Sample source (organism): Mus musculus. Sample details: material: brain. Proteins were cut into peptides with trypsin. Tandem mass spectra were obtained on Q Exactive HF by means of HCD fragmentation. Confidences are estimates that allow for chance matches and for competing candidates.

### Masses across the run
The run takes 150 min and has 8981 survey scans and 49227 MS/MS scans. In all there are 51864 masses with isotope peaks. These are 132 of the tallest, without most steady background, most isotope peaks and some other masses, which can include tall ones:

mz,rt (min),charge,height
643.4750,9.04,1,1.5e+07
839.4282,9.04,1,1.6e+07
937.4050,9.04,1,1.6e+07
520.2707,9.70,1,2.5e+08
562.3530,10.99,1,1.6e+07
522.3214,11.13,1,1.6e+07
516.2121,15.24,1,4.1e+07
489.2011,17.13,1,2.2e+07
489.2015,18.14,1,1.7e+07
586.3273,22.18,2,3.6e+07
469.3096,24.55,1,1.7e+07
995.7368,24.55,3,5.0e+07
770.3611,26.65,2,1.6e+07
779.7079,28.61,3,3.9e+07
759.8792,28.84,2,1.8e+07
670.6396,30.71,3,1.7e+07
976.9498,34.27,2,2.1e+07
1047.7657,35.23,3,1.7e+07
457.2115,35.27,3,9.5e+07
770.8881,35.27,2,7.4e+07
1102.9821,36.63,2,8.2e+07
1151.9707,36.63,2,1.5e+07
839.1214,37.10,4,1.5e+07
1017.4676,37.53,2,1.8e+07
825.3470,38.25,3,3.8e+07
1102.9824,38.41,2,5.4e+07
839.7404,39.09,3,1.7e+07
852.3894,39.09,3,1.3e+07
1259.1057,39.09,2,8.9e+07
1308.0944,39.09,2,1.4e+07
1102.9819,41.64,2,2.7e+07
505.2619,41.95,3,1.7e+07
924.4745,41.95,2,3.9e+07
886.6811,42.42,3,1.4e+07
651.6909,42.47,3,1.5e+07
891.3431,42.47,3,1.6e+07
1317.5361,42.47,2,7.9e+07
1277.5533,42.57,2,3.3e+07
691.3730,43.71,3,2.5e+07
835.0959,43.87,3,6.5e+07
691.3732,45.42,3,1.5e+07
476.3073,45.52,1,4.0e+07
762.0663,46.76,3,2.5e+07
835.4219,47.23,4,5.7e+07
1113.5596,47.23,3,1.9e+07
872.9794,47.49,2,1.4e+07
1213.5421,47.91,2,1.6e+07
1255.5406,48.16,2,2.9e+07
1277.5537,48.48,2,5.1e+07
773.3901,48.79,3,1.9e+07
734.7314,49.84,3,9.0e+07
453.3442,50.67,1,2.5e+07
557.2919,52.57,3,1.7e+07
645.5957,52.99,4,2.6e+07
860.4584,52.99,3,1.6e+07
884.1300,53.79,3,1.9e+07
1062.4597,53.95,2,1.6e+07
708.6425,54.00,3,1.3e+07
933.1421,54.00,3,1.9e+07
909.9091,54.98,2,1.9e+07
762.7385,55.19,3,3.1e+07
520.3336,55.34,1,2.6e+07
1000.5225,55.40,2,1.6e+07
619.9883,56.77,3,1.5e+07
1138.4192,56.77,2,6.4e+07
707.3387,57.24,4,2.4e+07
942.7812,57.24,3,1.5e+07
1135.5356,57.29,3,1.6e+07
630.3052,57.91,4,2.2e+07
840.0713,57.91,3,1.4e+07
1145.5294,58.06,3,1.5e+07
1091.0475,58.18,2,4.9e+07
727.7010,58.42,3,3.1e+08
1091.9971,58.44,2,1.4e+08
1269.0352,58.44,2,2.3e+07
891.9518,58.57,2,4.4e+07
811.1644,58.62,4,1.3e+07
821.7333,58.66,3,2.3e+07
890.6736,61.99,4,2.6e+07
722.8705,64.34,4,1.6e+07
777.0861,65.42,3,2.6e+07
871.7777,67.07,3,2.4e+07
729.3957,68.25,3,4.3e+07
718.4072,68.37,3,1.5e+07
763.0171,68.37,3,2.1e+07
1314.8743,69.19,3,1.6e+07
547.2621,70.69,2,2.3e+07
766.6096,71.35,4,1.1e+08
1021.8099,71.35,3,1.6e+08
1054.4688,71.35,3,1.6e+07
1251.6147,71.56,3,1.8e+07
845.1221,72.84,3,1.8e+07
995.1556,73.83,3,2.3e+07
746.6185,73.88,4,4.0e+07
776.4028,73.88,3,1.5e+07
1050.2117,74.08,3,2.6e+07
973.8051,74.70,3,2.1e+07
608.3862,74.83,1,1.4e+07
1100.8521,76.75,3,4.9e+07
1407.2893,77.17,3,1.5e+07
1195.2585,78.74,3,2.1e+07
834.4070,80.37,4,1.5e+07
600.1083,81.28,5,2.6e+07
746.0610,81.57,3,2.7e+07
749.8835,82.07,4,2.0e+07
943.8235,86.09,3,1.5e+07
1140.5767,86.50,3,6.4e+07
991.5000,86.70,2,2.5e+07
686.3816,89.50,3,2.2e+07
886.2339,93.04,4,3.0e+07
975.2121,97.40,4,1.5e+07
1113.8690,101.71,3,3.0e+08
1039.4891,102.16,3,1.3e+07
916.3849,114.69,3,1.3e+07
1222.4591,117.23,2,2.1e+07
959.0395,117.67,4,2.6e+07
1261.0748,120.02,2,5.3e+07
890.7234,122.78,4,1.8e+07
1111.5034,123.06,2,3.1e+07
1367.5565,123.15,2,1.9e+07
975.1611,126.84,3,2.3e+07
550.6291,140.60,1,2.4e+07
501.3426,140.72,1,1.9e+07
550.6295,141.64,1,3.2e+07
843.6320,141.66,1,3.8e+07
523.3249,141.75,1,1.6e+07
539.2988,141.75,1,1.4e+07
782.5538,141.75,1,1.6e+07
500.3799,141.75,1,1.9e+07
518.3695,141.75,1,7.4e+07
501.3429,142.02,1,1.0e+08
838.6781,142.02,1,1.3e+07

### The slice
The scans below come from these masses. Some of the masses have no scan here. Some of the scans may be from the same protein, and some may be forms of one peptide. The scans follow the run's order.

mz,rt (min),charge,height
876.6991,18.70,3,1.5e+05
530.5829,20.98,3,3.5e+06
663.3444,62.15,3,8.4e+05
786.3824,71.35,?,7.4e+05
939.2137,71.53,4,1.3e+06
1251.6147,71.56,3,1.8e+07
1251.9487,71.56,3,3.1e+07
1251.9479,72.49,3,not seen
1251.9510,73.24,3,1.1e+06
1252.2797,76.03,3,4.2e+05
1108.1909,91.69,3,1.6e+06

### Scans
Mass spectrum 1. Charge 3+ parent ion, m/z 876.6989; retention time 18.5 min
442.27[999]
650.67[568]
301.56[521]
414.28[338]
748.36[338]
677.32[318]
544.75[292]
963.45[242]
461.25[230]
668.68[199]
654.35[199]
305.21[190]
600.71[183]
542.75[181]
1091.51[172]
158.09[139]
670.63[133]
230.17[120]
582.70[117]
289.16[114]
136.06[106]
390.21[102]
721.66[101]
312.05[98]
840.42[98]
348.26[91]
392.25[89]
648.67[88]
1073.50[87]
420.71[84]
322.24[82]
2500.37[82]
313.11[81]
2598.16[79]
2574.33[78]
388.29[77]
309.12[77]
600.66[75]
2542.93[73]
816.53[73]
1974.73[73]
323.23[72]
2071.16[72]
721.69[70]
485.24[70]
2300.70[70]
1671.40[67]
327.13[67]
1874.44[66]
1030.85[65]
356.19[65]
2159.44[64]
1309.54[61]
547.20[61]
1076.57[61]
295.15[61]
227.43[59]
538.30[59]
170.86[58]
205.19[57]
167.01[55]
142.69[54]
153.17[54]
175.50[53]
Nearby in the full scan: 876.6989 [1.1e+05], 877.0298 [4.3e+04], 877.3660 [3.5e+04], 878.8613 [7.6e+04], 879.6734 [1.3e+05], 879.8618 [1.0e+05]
Peptide: [TMTpro]-HPDGEEDGNS[Phospho]DQSQASEATGGR 99%
Protein: Melanoma-associated antigen D1 (Maged2, Q9ER67)
Peaks accounted for:
| m/z | ion |
|---|---|
| 158.09 | y1-NH3+ |
| 289.16 | y3+ |
| 305.21 | intact tag |
| 356.19 | b4++ |
| 390.21 | y4+ |
| 414.28 | a1+ |
| 420.71 | b5++ |
| 442.27 | b1+ |
| 461.25 | y5+ |
| 485.24 | b6++ |
| 542.75 | b7++ |
| 654.35 | b3+ |
| 677.32 | y7+ |
| 748.36 | y8+ |
| 840.42 | b5+ |
| 963.45 | y10+ |
| 1073.50 | y11-H2O+ |
| 1091.51 | y11+ |
| 1974.73 | y19+ |

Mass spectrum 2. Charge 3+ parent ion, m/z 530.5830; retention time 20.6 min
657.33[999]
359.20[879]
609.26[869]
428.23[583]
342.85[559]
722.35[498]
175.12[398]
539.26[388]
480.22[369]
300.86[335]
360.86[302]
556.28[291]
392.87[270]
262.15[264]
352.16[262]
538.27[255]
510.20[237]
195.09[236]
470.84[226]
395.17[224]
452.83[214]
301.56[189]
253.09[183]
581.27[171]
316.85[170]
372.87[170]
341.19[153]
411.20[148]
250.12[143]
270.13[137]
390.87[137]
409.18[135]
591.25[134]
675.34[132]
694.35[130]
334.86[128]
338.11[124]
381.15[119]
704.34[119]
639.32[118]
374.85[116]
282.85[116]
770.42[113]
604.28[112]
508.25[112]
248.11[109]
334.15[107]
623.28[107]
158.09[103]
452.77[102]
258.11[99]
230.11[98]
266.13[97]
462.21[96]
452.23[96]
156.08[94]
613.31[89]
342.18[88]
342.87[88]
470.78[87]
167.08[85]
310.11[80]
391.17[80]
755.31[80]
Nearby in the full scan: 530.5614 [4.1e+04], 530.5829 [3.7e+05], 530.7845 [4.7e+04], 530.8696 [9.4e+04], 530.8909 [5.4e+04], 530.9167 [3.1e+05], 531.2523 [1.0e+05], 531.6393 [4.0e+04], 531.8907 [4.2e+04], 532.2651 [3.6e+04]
Peptide: none found

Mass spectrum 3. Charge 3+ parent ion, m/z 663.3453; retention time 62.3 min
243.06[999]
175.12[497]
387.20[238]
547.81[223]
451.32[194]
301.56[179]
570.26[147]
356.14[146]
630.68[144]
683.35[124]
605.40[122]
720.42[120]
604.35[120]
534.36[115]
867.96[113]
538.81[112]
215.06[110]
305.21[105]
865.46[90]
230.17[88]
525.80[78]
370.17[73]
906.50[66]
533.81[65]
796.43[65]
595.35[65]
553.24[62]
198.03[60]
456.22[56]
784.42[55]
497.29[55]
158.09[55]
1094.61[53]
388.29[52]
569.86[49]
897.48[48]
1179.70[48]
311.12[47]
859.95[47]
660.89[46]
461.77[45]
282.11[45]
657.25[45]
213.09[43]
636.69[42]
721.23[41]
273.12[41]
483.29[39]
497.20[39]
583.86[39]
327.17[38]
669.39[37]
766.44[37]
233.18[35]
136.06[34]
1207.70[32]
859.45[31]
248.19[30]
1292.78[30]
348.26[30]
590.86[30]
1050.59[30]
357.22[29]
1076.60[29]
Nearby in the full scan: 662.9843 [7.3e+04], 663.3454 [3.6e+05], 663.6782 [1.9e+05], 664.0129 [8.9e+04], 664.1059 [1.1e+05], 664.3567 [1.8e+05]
Peptide: [TMTpro]-RLSSSSATLLNS[Phospho]PDR 99%
Protein: Ensconsin (Map7, O88735)
Peaks accounted for:
| m/z | ion |
|---|---|
| 158.09 | y1-NH3+ |
| 175.12 | y1+ |
| 273.12 | y2-NH3+ |
| 305.21 | intact tag |
| 370.17 | y3-NH3+ |
| 387.20 | y3+ |
| 456.22 | y4-H3PO4+ |
| 461.77 | b6++ |
| 497.29 | b7++ |
| 538.81 | b8-H2O++ |
| 547.81 | b8++ |
| 570.26 | y5-H3PO4+ |
| 595.35 | b9-H2O++ |
| 604.35 | b9++ |
| 630.68 | precursor-H3PO4+++ |
| 660.89 | b10++ |
| 683.35 | y6-H3PO4+ |
| 796.43 | y7-H3PO4+ |
| 897.48 | y8-H3PO4+ |
| 1076.60 | b8-H2O+ |
| 1094.61 | b8+ |
| 1179.70 | a9+ |
| 1207.70 | b9+ |

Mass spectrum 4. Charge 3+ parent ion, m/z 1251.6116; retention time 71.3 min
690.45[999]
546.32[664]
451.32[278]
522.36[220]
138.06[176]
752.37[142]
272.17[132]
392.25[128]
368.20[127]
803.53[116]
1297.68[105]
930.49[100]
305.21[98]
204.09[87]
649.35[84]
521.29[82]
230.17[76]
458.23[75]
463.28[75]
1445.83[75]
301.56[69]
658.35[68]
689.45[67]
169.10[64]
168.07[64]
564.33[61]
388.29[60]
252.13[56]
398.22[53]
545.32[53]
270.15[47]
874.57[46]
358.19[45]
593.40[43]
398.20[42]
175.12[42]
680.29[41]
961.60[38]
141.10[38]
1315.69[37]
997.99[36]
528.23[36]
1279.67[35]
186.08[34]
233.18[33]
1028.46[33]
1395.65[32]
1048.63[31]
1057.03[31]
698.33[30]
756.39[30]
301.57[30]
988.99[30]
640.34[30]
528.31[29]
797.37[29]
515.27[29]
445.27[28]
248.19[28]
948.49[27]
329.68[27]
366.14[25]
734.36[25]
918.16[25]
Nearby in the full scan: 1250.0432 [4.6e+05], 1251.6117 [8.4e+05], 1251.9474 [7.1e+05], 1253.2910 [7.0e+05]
Peptide: [TMTpro]-SAT[Phospho]PATDGRATPATEES[Phospho]TVPATQSSALPAAK[TMTpro] 15%; or [TMTpro]-SATPATDGRAT[Phospho]PATEES[Phospho]TVPATQSSALPAAK[TMTpro] 15%; or [TMTpro]-SAT[Phospho]PATDGRATPATEEST[Phospho]VPATQSSALPAAK[TMTpro] 10%; or [TMTpro]-SATPATDGRAT[Phospho]PATEEST[Phospho]VPATQSSALPAAK[TMTpro] 10%; or other 50%
Protein: CaM kinase-like vesicle-associated protein (Camkv, Q3UHL1), if the peptide is right
Peaks accounted for (first sequence):
| m/z | ion |
|---|---|
| 141.10 | int(PA-CO) |
| 169.10 | int(PA) |
| 252.13 | int(PAT-H2O) |
| 270.15 | int(PAT) |
| 305.21 | intact tag |
| 392.25 | b1+ |
| 398.20 | int(PATQ) |
| 445.27 | b2-H2O+ |
| 451.32 | y1+ |
| 463.28 | b2+ |
| 522.36 | y2+ |
| 528.23 | int(PATEE) |
| 546.32 | b3-H3PO4+ |
| 593.40 | y3+ |
| 658.35 | b11-H3PO4++ |
| 690.45 | y4+ |
| 698.33 | b11-H2O++ |
| 803.53 | y5+ |
| 874.57 | y6+ |
| 930.49 | b7-H3PO4+ |
| 961.60 | y7+ |
| 1028.46 | b7+ |
| 1048.63 | y8+ |
| 1315.69 | b11-H3PO4+ |
| 1395.65 | b11-H2O+ |
| 1445.83 | y12+ |

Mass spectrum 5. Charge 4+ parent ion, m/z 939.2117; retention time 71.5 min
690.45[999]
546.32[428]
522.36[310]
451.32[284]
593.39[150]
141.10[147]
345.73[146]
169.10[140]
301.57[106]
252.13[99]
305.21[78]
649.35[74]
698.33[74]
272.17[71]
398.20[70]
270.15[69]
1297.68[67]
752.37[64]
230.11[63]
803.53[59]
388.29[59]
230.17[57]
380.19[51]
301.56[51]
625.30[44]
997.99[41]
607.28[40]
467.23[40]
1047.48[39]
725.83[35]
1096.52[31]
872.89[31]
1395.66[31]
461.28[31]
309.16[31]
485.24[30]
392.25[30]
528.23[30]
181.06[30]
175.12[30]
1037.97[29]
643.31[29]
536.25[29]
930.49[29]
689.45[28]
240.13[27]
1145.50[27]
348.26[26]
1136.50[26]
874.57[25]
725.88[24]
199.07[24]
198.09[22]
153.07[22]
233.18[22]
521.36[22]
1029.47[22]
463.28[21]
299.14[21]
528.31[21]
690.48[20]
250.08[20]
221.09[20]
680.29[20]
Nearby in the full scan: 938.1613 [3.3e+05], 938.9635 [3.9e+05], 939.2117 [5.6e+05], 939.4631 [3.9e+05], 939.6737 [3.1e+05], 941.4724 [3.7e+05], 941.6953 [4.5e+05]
Peptide: [TMTpro]-SAT[Phospho]PATDGRAT[Phospho]PATEESTVPATQSSALPAAK[TMTpro] via the M+1 peak 70%; or [TMTpro]-SAT[Phospho]PATDGRAT[Phospho]PATEESTVPATQ[Deamidated]SSALPAAK[TMTpro] 15%; or other 15%
Protein: CaM kinase-like vesicle-associated protein (Camkv, Q3UHL1)
Peaks accounted for (first sequence):
| m/z | ion |
|---|---|
| 141.10 | int(PA-CO) |
| 169.10 | int(PA) |
| 230.11 | int(TQ) |
| 240.13 | int(PAA) |
| 252.13 | int(PAT-H2O) |
| 270.15 | int(PAT) |
| 305.21 | intact tag |
| 345.73 | y4++ |
| 392.25 | b1+ |
| 398.20 | int(PATQ) |
| 451.32 | y1+ |
| 463.28 | b2+ |
| 485.24 | int(PATQS) |
| 522.36 | y2+ |
| 528.23 | int(PATEE) |
| 546.32 | b3-H3PO4+ |
| 593.39 | y3+ |
| 690.45 | y4+ |
| 698.33 | b11-H3PO4++ |
| 803.53 | y5+ |
| 872.89 | b14-H2O++ |
| 874.57 | y6+ |
| 930.49 | b7-H3PO4+ |
| 1145.50 | b19-H2O++ |
| 1395.66 | b11-H3PO4+ |

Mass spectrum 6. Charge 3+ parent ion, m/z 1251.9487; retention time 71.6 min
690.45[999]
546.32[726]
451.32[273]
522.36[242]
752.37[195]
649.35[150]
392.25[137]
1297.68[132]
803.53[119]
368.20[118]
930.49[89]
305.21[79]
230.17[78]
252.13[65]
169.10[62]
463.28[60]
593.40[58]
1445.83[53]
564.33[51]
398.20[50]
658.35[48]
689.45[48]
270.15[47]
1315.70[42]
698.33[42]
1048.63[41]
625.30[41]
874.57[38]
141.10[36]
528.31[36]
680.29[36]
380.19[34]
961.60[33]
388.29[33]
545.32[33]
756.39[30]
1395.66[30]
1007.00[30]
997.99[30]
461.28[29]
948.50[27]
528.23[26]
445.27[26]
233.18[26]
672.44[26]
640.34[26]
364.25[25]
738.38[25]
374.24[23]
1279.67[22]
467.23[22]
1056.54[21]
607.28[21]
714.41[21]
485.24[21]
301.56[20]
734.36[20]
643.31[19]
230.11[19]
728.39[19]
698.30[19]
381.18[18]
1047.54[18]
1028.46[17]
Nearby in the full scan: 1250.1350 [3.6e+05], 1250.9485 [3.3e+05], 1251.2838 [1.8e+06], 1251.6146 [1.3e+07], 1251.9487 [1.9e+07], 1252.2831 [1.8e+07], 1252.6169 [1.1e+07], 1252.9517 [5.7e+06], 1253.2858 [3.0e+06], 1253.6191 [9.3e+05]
Peptide: [TMTpro]-SAT[Phospho]PATDGRATPATEES[Phospho]TVPATQSSALPAAK[TMTpro] via the M+1 peak 25%; or [TMTpro]-SAT[Phospho]PATDGRATPATEEST[Phospho]VPATQSSALPAAK[TMTpro] via the M+1 peak 20%; or [TMTpro]-SAT[Phospho]PATDGRATPAT[Phospho]EESTVPATQSSALPAAK[TMTpro] via the M+1 peak 15%; or [TMTpro]-SATPATDGRAT[Phospho]PATEES[Phospho]TVPATQSSALPAAK[TMTpro] via the M+1 peak 10%; or other 30%
Protein: CaM kinase-like vesicle-associated protein (Camkv, Q3UHL1), if the peptide is right
Peaks accounted for (first sequence):
| m/z | ion |
|---|---|
| 141.10 | int(PA-CO) |
| 169.10 | int(PA) |
| 230.11 | int(TQ) |
| 252.13 | int(PAT-H2O) |
| 270.15 | int(PAT) |
| 305.21 | intact tag |
| 364.25 | a1+ |
| 392.25 | b1+ |
| 398.20 | int(PATQ) |
| 445.27 | b2-H2O+ |
| 451.32 | y1+ |
| 463.28 | b2+ |
| 485.24 | int(PATQS) |
| 522.36 | y2+ |
| 528.23 | int(PATEE) |
| 546.32 | b3-H3PO4+ |
| 593.40 | y3+ |
| 658.35 | b11-H3PO4++ |
| 672.44 | y4-H2O+ |
| 690.45 | y4+ |
| 698.33 | b11-H2O++ |
| 714.41 | b5-H3PO4+ |
| 803.53 | y5+ |
| 874.57 | y6+ |
| 930.49 | b7-H3PO4+ |
| 961.60 | y7+ |
| 1028.46 | b7+ |
| 1048.63 | y8+ |
| 1315.70 | b11-H3PO4+ |
| 1395.66 | b11-H2O+ |
| 1445.83 | y12+ |

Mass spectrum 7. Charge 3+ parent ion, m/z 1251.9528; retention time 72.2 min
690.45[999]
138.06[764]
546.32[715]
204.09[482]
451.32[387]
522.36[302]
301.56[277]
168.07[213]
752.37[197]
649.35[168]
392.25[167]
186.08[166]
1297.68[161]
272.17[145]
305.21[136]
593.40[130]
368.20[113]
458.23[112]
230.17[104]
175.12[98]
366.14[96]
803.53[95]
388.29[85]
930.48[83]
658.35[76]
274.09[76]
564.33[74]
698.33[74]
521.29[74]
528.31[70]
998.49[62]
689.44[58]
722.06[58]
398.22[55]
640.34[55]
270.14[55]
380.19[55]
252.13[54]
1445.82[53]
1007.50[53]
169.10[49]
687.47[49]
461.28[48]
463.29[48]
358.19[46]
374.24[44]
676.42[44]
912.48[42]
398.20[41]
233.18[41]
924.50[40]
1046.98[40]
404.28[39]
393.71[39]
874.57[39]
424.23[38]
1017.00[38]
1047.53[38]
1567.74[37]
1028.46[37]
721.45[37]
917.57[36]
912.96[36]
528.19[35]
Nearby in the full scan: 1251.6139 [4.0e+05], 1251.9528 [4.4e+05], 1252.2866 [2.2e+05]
Peptide: [TMTpro]-SAT[Phospho]PATDGRAT[Phospho]PATEESTVPATQSSALPAAK[TMTpro] via the M+1 peak 20%; or [TMTpro]-SAT[Phospho]PATDGRATPATEES[Phospho]TVPATQSSALPAAK[TMTpro] via the M+1 peak 15%; or [TMTpro]-SAT[Phospho]PATDGRATPATEEST[Phospho]VPATQSSALPAAK[TMTpro] via the M+1 peak 10%; or [TMTpro]-SATPAT[Phospho]DGRAT[Phospho]PATEESTVPATQSSALPAAK[TMTpro] via the M+1 peak 10%; or other 45%
Protein: CaM kinase-like vesicle-associated protein (Camkv, Q3UHL1), if the peptide is right
Peaks accounted for (first sequence):
| m/z | ion |
|---|---|
| 252.13 | int(PAT-H2O) |
| 270.14 | int(PAT) |
| 305.21 | intact tag |
| 392.25 | b1+ |
| 398.20 | int(PATQ) |
| 451.32 | y1+ |
| 463.29 | b2+ |
| 522.36 | y2+ |
| 546.32 | b3-H3PO4+ |
| 593.40 | y3+ |
| 690.45 | y4+ |
| 698.33 | b11-H3PO4++ |
| 803.53 | y5+ |
| 874.57 | y6+ |
| 930.48 | b7-H3PO4+ |
| 1028.46 | b7+ |
| 1445.82 | y12+ |

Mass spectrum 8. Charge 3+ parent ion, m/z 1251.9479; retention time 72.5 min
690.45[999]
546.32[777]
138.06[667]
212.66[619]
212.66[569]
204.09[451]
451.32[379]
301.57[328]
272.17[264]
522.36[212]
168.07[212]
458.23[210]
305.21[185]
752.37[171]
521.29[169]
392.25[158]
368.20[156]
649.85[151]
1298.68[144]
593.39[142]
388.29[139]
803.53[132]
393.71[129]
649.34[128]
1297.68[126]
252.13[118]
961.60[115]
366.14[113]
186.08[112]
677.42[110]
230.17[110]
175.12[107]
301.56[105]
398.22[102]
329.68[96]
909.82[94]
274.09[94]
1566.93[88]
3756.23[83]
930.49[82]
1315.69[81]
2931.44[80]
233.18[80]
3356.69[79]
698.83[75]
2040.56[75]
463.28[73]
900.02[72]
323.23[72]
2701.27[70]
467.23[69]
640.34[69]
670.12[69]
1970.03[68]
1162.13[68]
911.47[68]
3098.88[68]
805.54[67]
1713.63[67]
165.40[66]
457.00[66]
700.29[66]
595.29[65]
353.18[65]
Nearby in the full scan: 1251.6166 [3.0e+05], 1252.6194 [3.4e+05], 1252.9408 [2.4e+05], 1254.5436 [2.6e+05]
Peptide: [TMTpro]-SAT[Phospho]PATDGRATPATEESTVPATQS[Phospho]SALPAAK[TMTpro] via the M+1 peak 25%; or [TMTpro]-SAT[Phospho]PATDGRATPATEESTVPAT[Phospho]QSSALPAAK[TMTpro] via the M+1 peak 15%; or [TMTpro]-SAT[Phospho]PATDGRATPATEES[Phospho]TVPATQSSALPAAK[TMTpro] via the M+1 peak 15%; or [TMTpro]-SAT[Phospho]PATDGRATPATEEST[Phospho]VPATQSSALPAAK[TMTpro] via the M+1 peak 10%; or other 35%
Protein: CaM kinase-like vesicle-associated protein (Camkv, Q3UHL1), if the peptide is right
Peaks accounted for (first sequence):
| m/z | ion |
|---|---|
| 305.21 | intact tag |
| 392.25 | b1+ |
| 451.32 | y1+ |
| 463.28 | b2+ |
| 522.36 | y2+ |
| 546.32 | b3-H3PO4+ |
| 593.39 | y3+ |
| 690.45 | y4+ |
| 698.83 | b11-NH3++ |
| 803.53 | y5+ |
| 930.49 | b7-H3PO4+ |
| 961.60 | y7+ |
| 1315.69 | b11-H3PO4+ |

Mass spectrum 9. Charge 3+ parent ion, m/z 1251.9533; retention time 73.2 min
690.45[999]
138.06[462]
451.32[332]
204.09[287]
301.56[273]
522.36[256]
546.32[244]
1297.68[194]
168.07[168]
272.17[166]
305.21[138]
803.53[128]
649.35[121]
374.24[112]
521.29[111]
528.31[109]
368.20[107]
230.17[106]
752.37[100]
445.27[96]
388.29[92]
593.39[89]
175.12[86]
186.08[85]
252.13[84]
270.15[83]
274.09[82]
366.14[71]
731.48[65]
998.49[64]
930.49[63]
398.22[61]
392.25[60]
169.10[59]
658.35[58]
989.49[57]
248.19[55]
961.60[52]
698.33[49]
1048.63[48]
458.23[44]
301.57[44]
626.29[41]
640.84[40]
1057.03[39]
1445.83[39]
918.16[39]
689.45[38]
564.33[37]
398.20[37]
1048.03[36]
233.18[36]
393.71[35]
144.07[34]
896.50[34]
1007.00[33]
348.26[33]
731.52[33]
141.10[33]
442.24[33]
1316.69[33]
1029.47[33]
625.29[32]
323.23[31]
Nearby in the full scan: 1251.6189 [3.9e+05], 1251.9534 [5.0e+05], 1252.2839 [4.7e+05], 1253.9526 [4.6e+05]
Peptide: [TMTpro]-S[Phospho]ATPATDGRAT[Phospho]PATEESTVPATQSSALPAAK[TMTpro] via the M+1 peak 15%; or [TMTpro]-SAT[Phospho]PATDGRAT[Phospho]PATEESTVPATQSSALPAAK[TMTpro] via the M+1 peak 15%; or [TMTpro]-S[Phospho]ATPATDGRATPATEES[Phospho]TVPATQSSALPAAK[TMTpro] via the M+1 peak 5%; or [TMTpro]-SAT[Phospho]PATDGRATPATEES[Phospho]TVPATQSSALPAAK[TMTpro] via the M+1 peak 5%; or other 60%
Protein: CaM kinase-like vesicle-associated protein (Camkv, Q3UHL1), if the peptide is right
Peaks accounted for (first sequence):
| m/z | ion |
|---|---|
| 252.13 | int(ATP-H2O) |
| 270.15 | int(ATP) |
| 305.21 | intact tag |
| 398.20 | int(PATQ) |
| 445.27 | b2-H3PO4+ |
| 451.32 | y1+ |
| 522.36 | y2+ |
| 546.32 | b3-H3PO4+ |
| 593.39 | y3+ |
| 626.29 | b3-H2O+ |
| 690.45 | y4+ |
| 698.33 | b11-H3PO4++ |
| 803.53 | y5+ |
| 930.49 | b7-H3PO4+ |
| 961.60 | y7+ |
| 1048.63 | y8+ |
| 1445.83 | y12+ |

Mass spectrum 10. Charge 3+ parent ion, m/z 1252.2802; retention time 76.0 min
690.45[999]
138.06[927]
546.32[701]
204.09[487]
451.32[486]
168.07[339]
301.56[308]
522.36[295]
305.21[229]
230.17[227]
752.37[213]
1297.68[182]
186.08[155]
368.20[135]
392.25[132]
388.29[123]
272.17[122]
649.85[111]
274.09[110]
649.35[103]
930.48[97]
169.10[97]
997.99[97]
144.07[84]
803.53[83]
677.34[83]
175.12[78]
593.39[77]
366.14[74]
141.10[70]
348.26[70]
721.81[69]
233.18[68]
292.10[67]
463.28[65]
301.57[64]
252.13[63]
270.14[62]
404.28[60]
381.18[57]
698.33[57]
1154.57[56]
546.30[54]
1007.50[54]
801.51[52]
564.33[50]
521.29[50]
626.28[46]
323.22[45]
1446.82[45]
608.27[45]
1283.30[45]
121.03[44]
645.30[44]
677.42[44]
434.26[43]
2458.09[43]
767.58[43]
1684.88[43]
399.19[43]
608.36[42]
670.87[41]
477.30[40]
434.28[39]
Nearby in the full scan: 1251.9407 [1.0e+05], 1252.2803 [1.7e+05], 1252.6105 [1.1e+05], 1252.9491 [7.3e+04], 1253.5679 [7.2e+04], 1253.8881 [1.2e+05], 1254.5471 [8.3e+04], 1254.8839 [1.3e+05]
Peptide: [TMTpro]-SATPAT[Phospho]DGRAT[Phospho]PATEESTVPATQSSALPAAK[TMTpro] via the M+2 peak 40%; or [TMTpro]-SAT[Phospho]PATDGRAT[Phospho]PATEESTVPATQSSALPAAK[TMTpro] via the M+2 peak 30%; or other 30%
Protein: CaM kinase-like vesicle-associated protein (Camkv, Q3UHL1), if the peptide is right
Peaks accounted for (first sequence):
| m/z | ion |
|---|---|
| 252.13 | int(ATP-H2O) |
| 270.14 | int(ATP) |
| 305.21 | intact tag |
| 392.25 | b1+ |
| 399.19 | int(PATE) |
| 451.32 | y1+ |
| 463.28 | b2+ |
| 522.36 | y2+ |
| 546.32 | b3-H2O+ |
| 564.33 | b3+ |
| 593.39 | y3+ |
| 690.45 | y4+ |
| 698.33 | b11-H3PO4++ |
| 803.53 | y5+ |
| 930.48 | b7-H3PO4+ |
| 2458.09 | b21-H2O+ |

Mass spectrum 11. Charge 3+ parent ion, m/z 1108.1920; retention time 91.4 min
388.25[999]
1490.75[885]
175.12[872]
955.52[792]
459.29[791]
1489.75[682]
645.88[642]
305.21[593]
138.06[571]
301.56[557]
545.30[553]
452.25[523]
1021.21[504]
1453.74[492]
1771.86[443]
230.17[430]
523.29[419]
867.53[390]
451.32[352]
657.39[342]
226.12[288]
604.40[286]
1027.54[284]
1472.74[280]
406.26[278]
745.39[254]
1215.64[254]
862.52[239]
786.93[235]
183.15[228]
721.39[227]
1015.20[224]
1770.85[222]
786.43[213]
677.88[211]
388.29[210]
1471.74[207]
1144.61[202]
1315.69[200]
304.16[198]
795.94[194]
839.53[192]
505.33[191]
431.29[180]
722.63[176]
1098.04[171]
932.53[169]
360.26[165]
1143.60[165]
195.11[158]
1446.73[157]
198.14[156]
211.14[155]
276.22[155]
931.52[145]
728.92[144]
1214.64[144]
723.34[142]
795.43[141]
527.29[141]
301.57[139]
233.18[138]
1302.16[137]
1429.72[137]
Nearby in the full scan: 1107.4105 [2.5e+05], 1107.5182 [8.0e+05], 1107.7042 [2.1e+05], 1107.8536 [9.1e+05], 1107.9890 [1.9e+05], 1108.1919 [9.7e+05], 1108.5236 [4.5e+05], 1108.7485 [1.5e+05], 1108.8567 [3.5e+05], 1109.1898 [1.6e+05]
Peptide: [TMTpro]-M[Oxidation]APTPIPTRS[Phospho]PS[Phospho]DSSTASTPIAEQIER via the M+2 peak 60%; or [TMTpro]-M[Oxidation]APTPIPTRS[Phospho]PSDSS[Phospho]TASTPIAEQIER via the M+2 peak 20%; or [TMTpro]-M[Oxidation]APTPIPTRS[Phospho]PSDS[Phospho]STASTPIAEQIER via the M+2 peak 10%
Protein: Drebrin (Dbn1, Q9QXS6)
Peaks accounted for (first sequence):
| m/z | ion |
|---|---|
| 175.12 | y1+ |
| 304.16 | y2+ |
| 305.21 | intact tag |
| 452.25 | b1+ |
| 459.29 | b2-CH4SO+ |
| 523.29 | b2+ |
| 527.29 | y4-H2O+ |
| 545.30 | y4+ |
| 657.39 | b4-CH4SO+ |
| 677.88 | b10-H3PO4++ |
| 721.39 | b4+ |
| 745.39 | y6+ |
| 867.53 | b6-CH4SO+ |
| 931.52 | b6+ |
| 932.53 | b6+ M+1 |
| 955.52 | y8+ |
| 1143.60 | y10+ |
| 1144.61 | y10+ M+1 |
| 1214.64 | y11+ |
| 1215.64 | y11+ M+1 |
| 1315.69 | y12+ |
| 1471.74 | y14-H2O+ |
| 1472.74 | y14-H2O+ M+1 |
| 1489.75 | y14+ |
| 1490.75 | y14+ M+1 |
| 1770.85 | y17-H3PO4+ |
| 1771.86 | y17-H3PO4+ M+1 |

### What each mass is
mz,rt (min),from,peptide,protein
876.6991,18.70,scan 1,[TMTpro]-HPDGEEDGNS[Phospho]DQSQASEATGGR,Maged2
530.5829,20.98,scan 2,no label,-
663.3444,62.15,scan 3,[TMTpro]-RLSSSSATLLNS[Phospho]PDR,Map7
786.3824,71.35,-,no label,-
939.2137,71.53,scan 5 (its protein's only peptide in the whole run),[TMTpro]-SAT[Phospho]PATDGRAT[Phospho]PATEESTVPATQSSALPAAK[TMTpro] via the M+1 peak (uncertain),Camkv (rests on one peptide)
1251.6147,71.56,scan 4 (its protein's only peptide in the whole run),[TMTpro]-SAT[Phospho]PATDGRATPATEES[Phospho]TVPATQSSALPAAK[TMTpro] (only a guess),"Camkv, if the peptide is right (rests on one peptide)"
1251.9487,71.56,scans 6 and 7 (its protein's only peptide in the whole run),[TMTpro]-SAT[Phospho]PATDGRATPATEES[Phospho]TVPATQSSALPAAK[TMTpro] via the M+1 peak (only a guess),"Camkv, if the peptide is right (rests on one peptide)"
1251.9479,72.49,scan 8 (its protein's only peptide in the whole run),[TMTpro]-SAT[Phospho]PATDGRATPATEESTVPATQS[Phospho]SALPAAK[TMTpro] via the M+1 peak (only a guess),"Camkv, if the peptide is right (rests on one peptide)"
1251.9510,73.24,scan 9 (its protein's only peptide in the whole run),[TMTpro]-S[Phospho]ATPATDGRAT[Phospho]PATEESTVPATQSSALPAAK[TMTpro] via the M+1 peak (only a guess),"Camkv, if the peptide is right (rests on one peptide)"
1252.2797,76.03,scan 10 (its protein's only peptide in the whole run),[TMTpro]-SATPAT[Phospho]DGRAT[Phospho]PATEESTVPATQSSALPAAK[TMTpro] via the M+2 peak (only a guess),"Camkv, if the peptide is right (rests on one peptide)"
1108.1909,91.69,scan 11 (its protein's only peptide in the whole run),[TMTpro]-M[Oxidation]APTPIPTRS[Phospho]PS[Phospho]DSSTASTPIAEQIER via the M+2 peak (site uncertain),Dbn1 (rests on one peptide)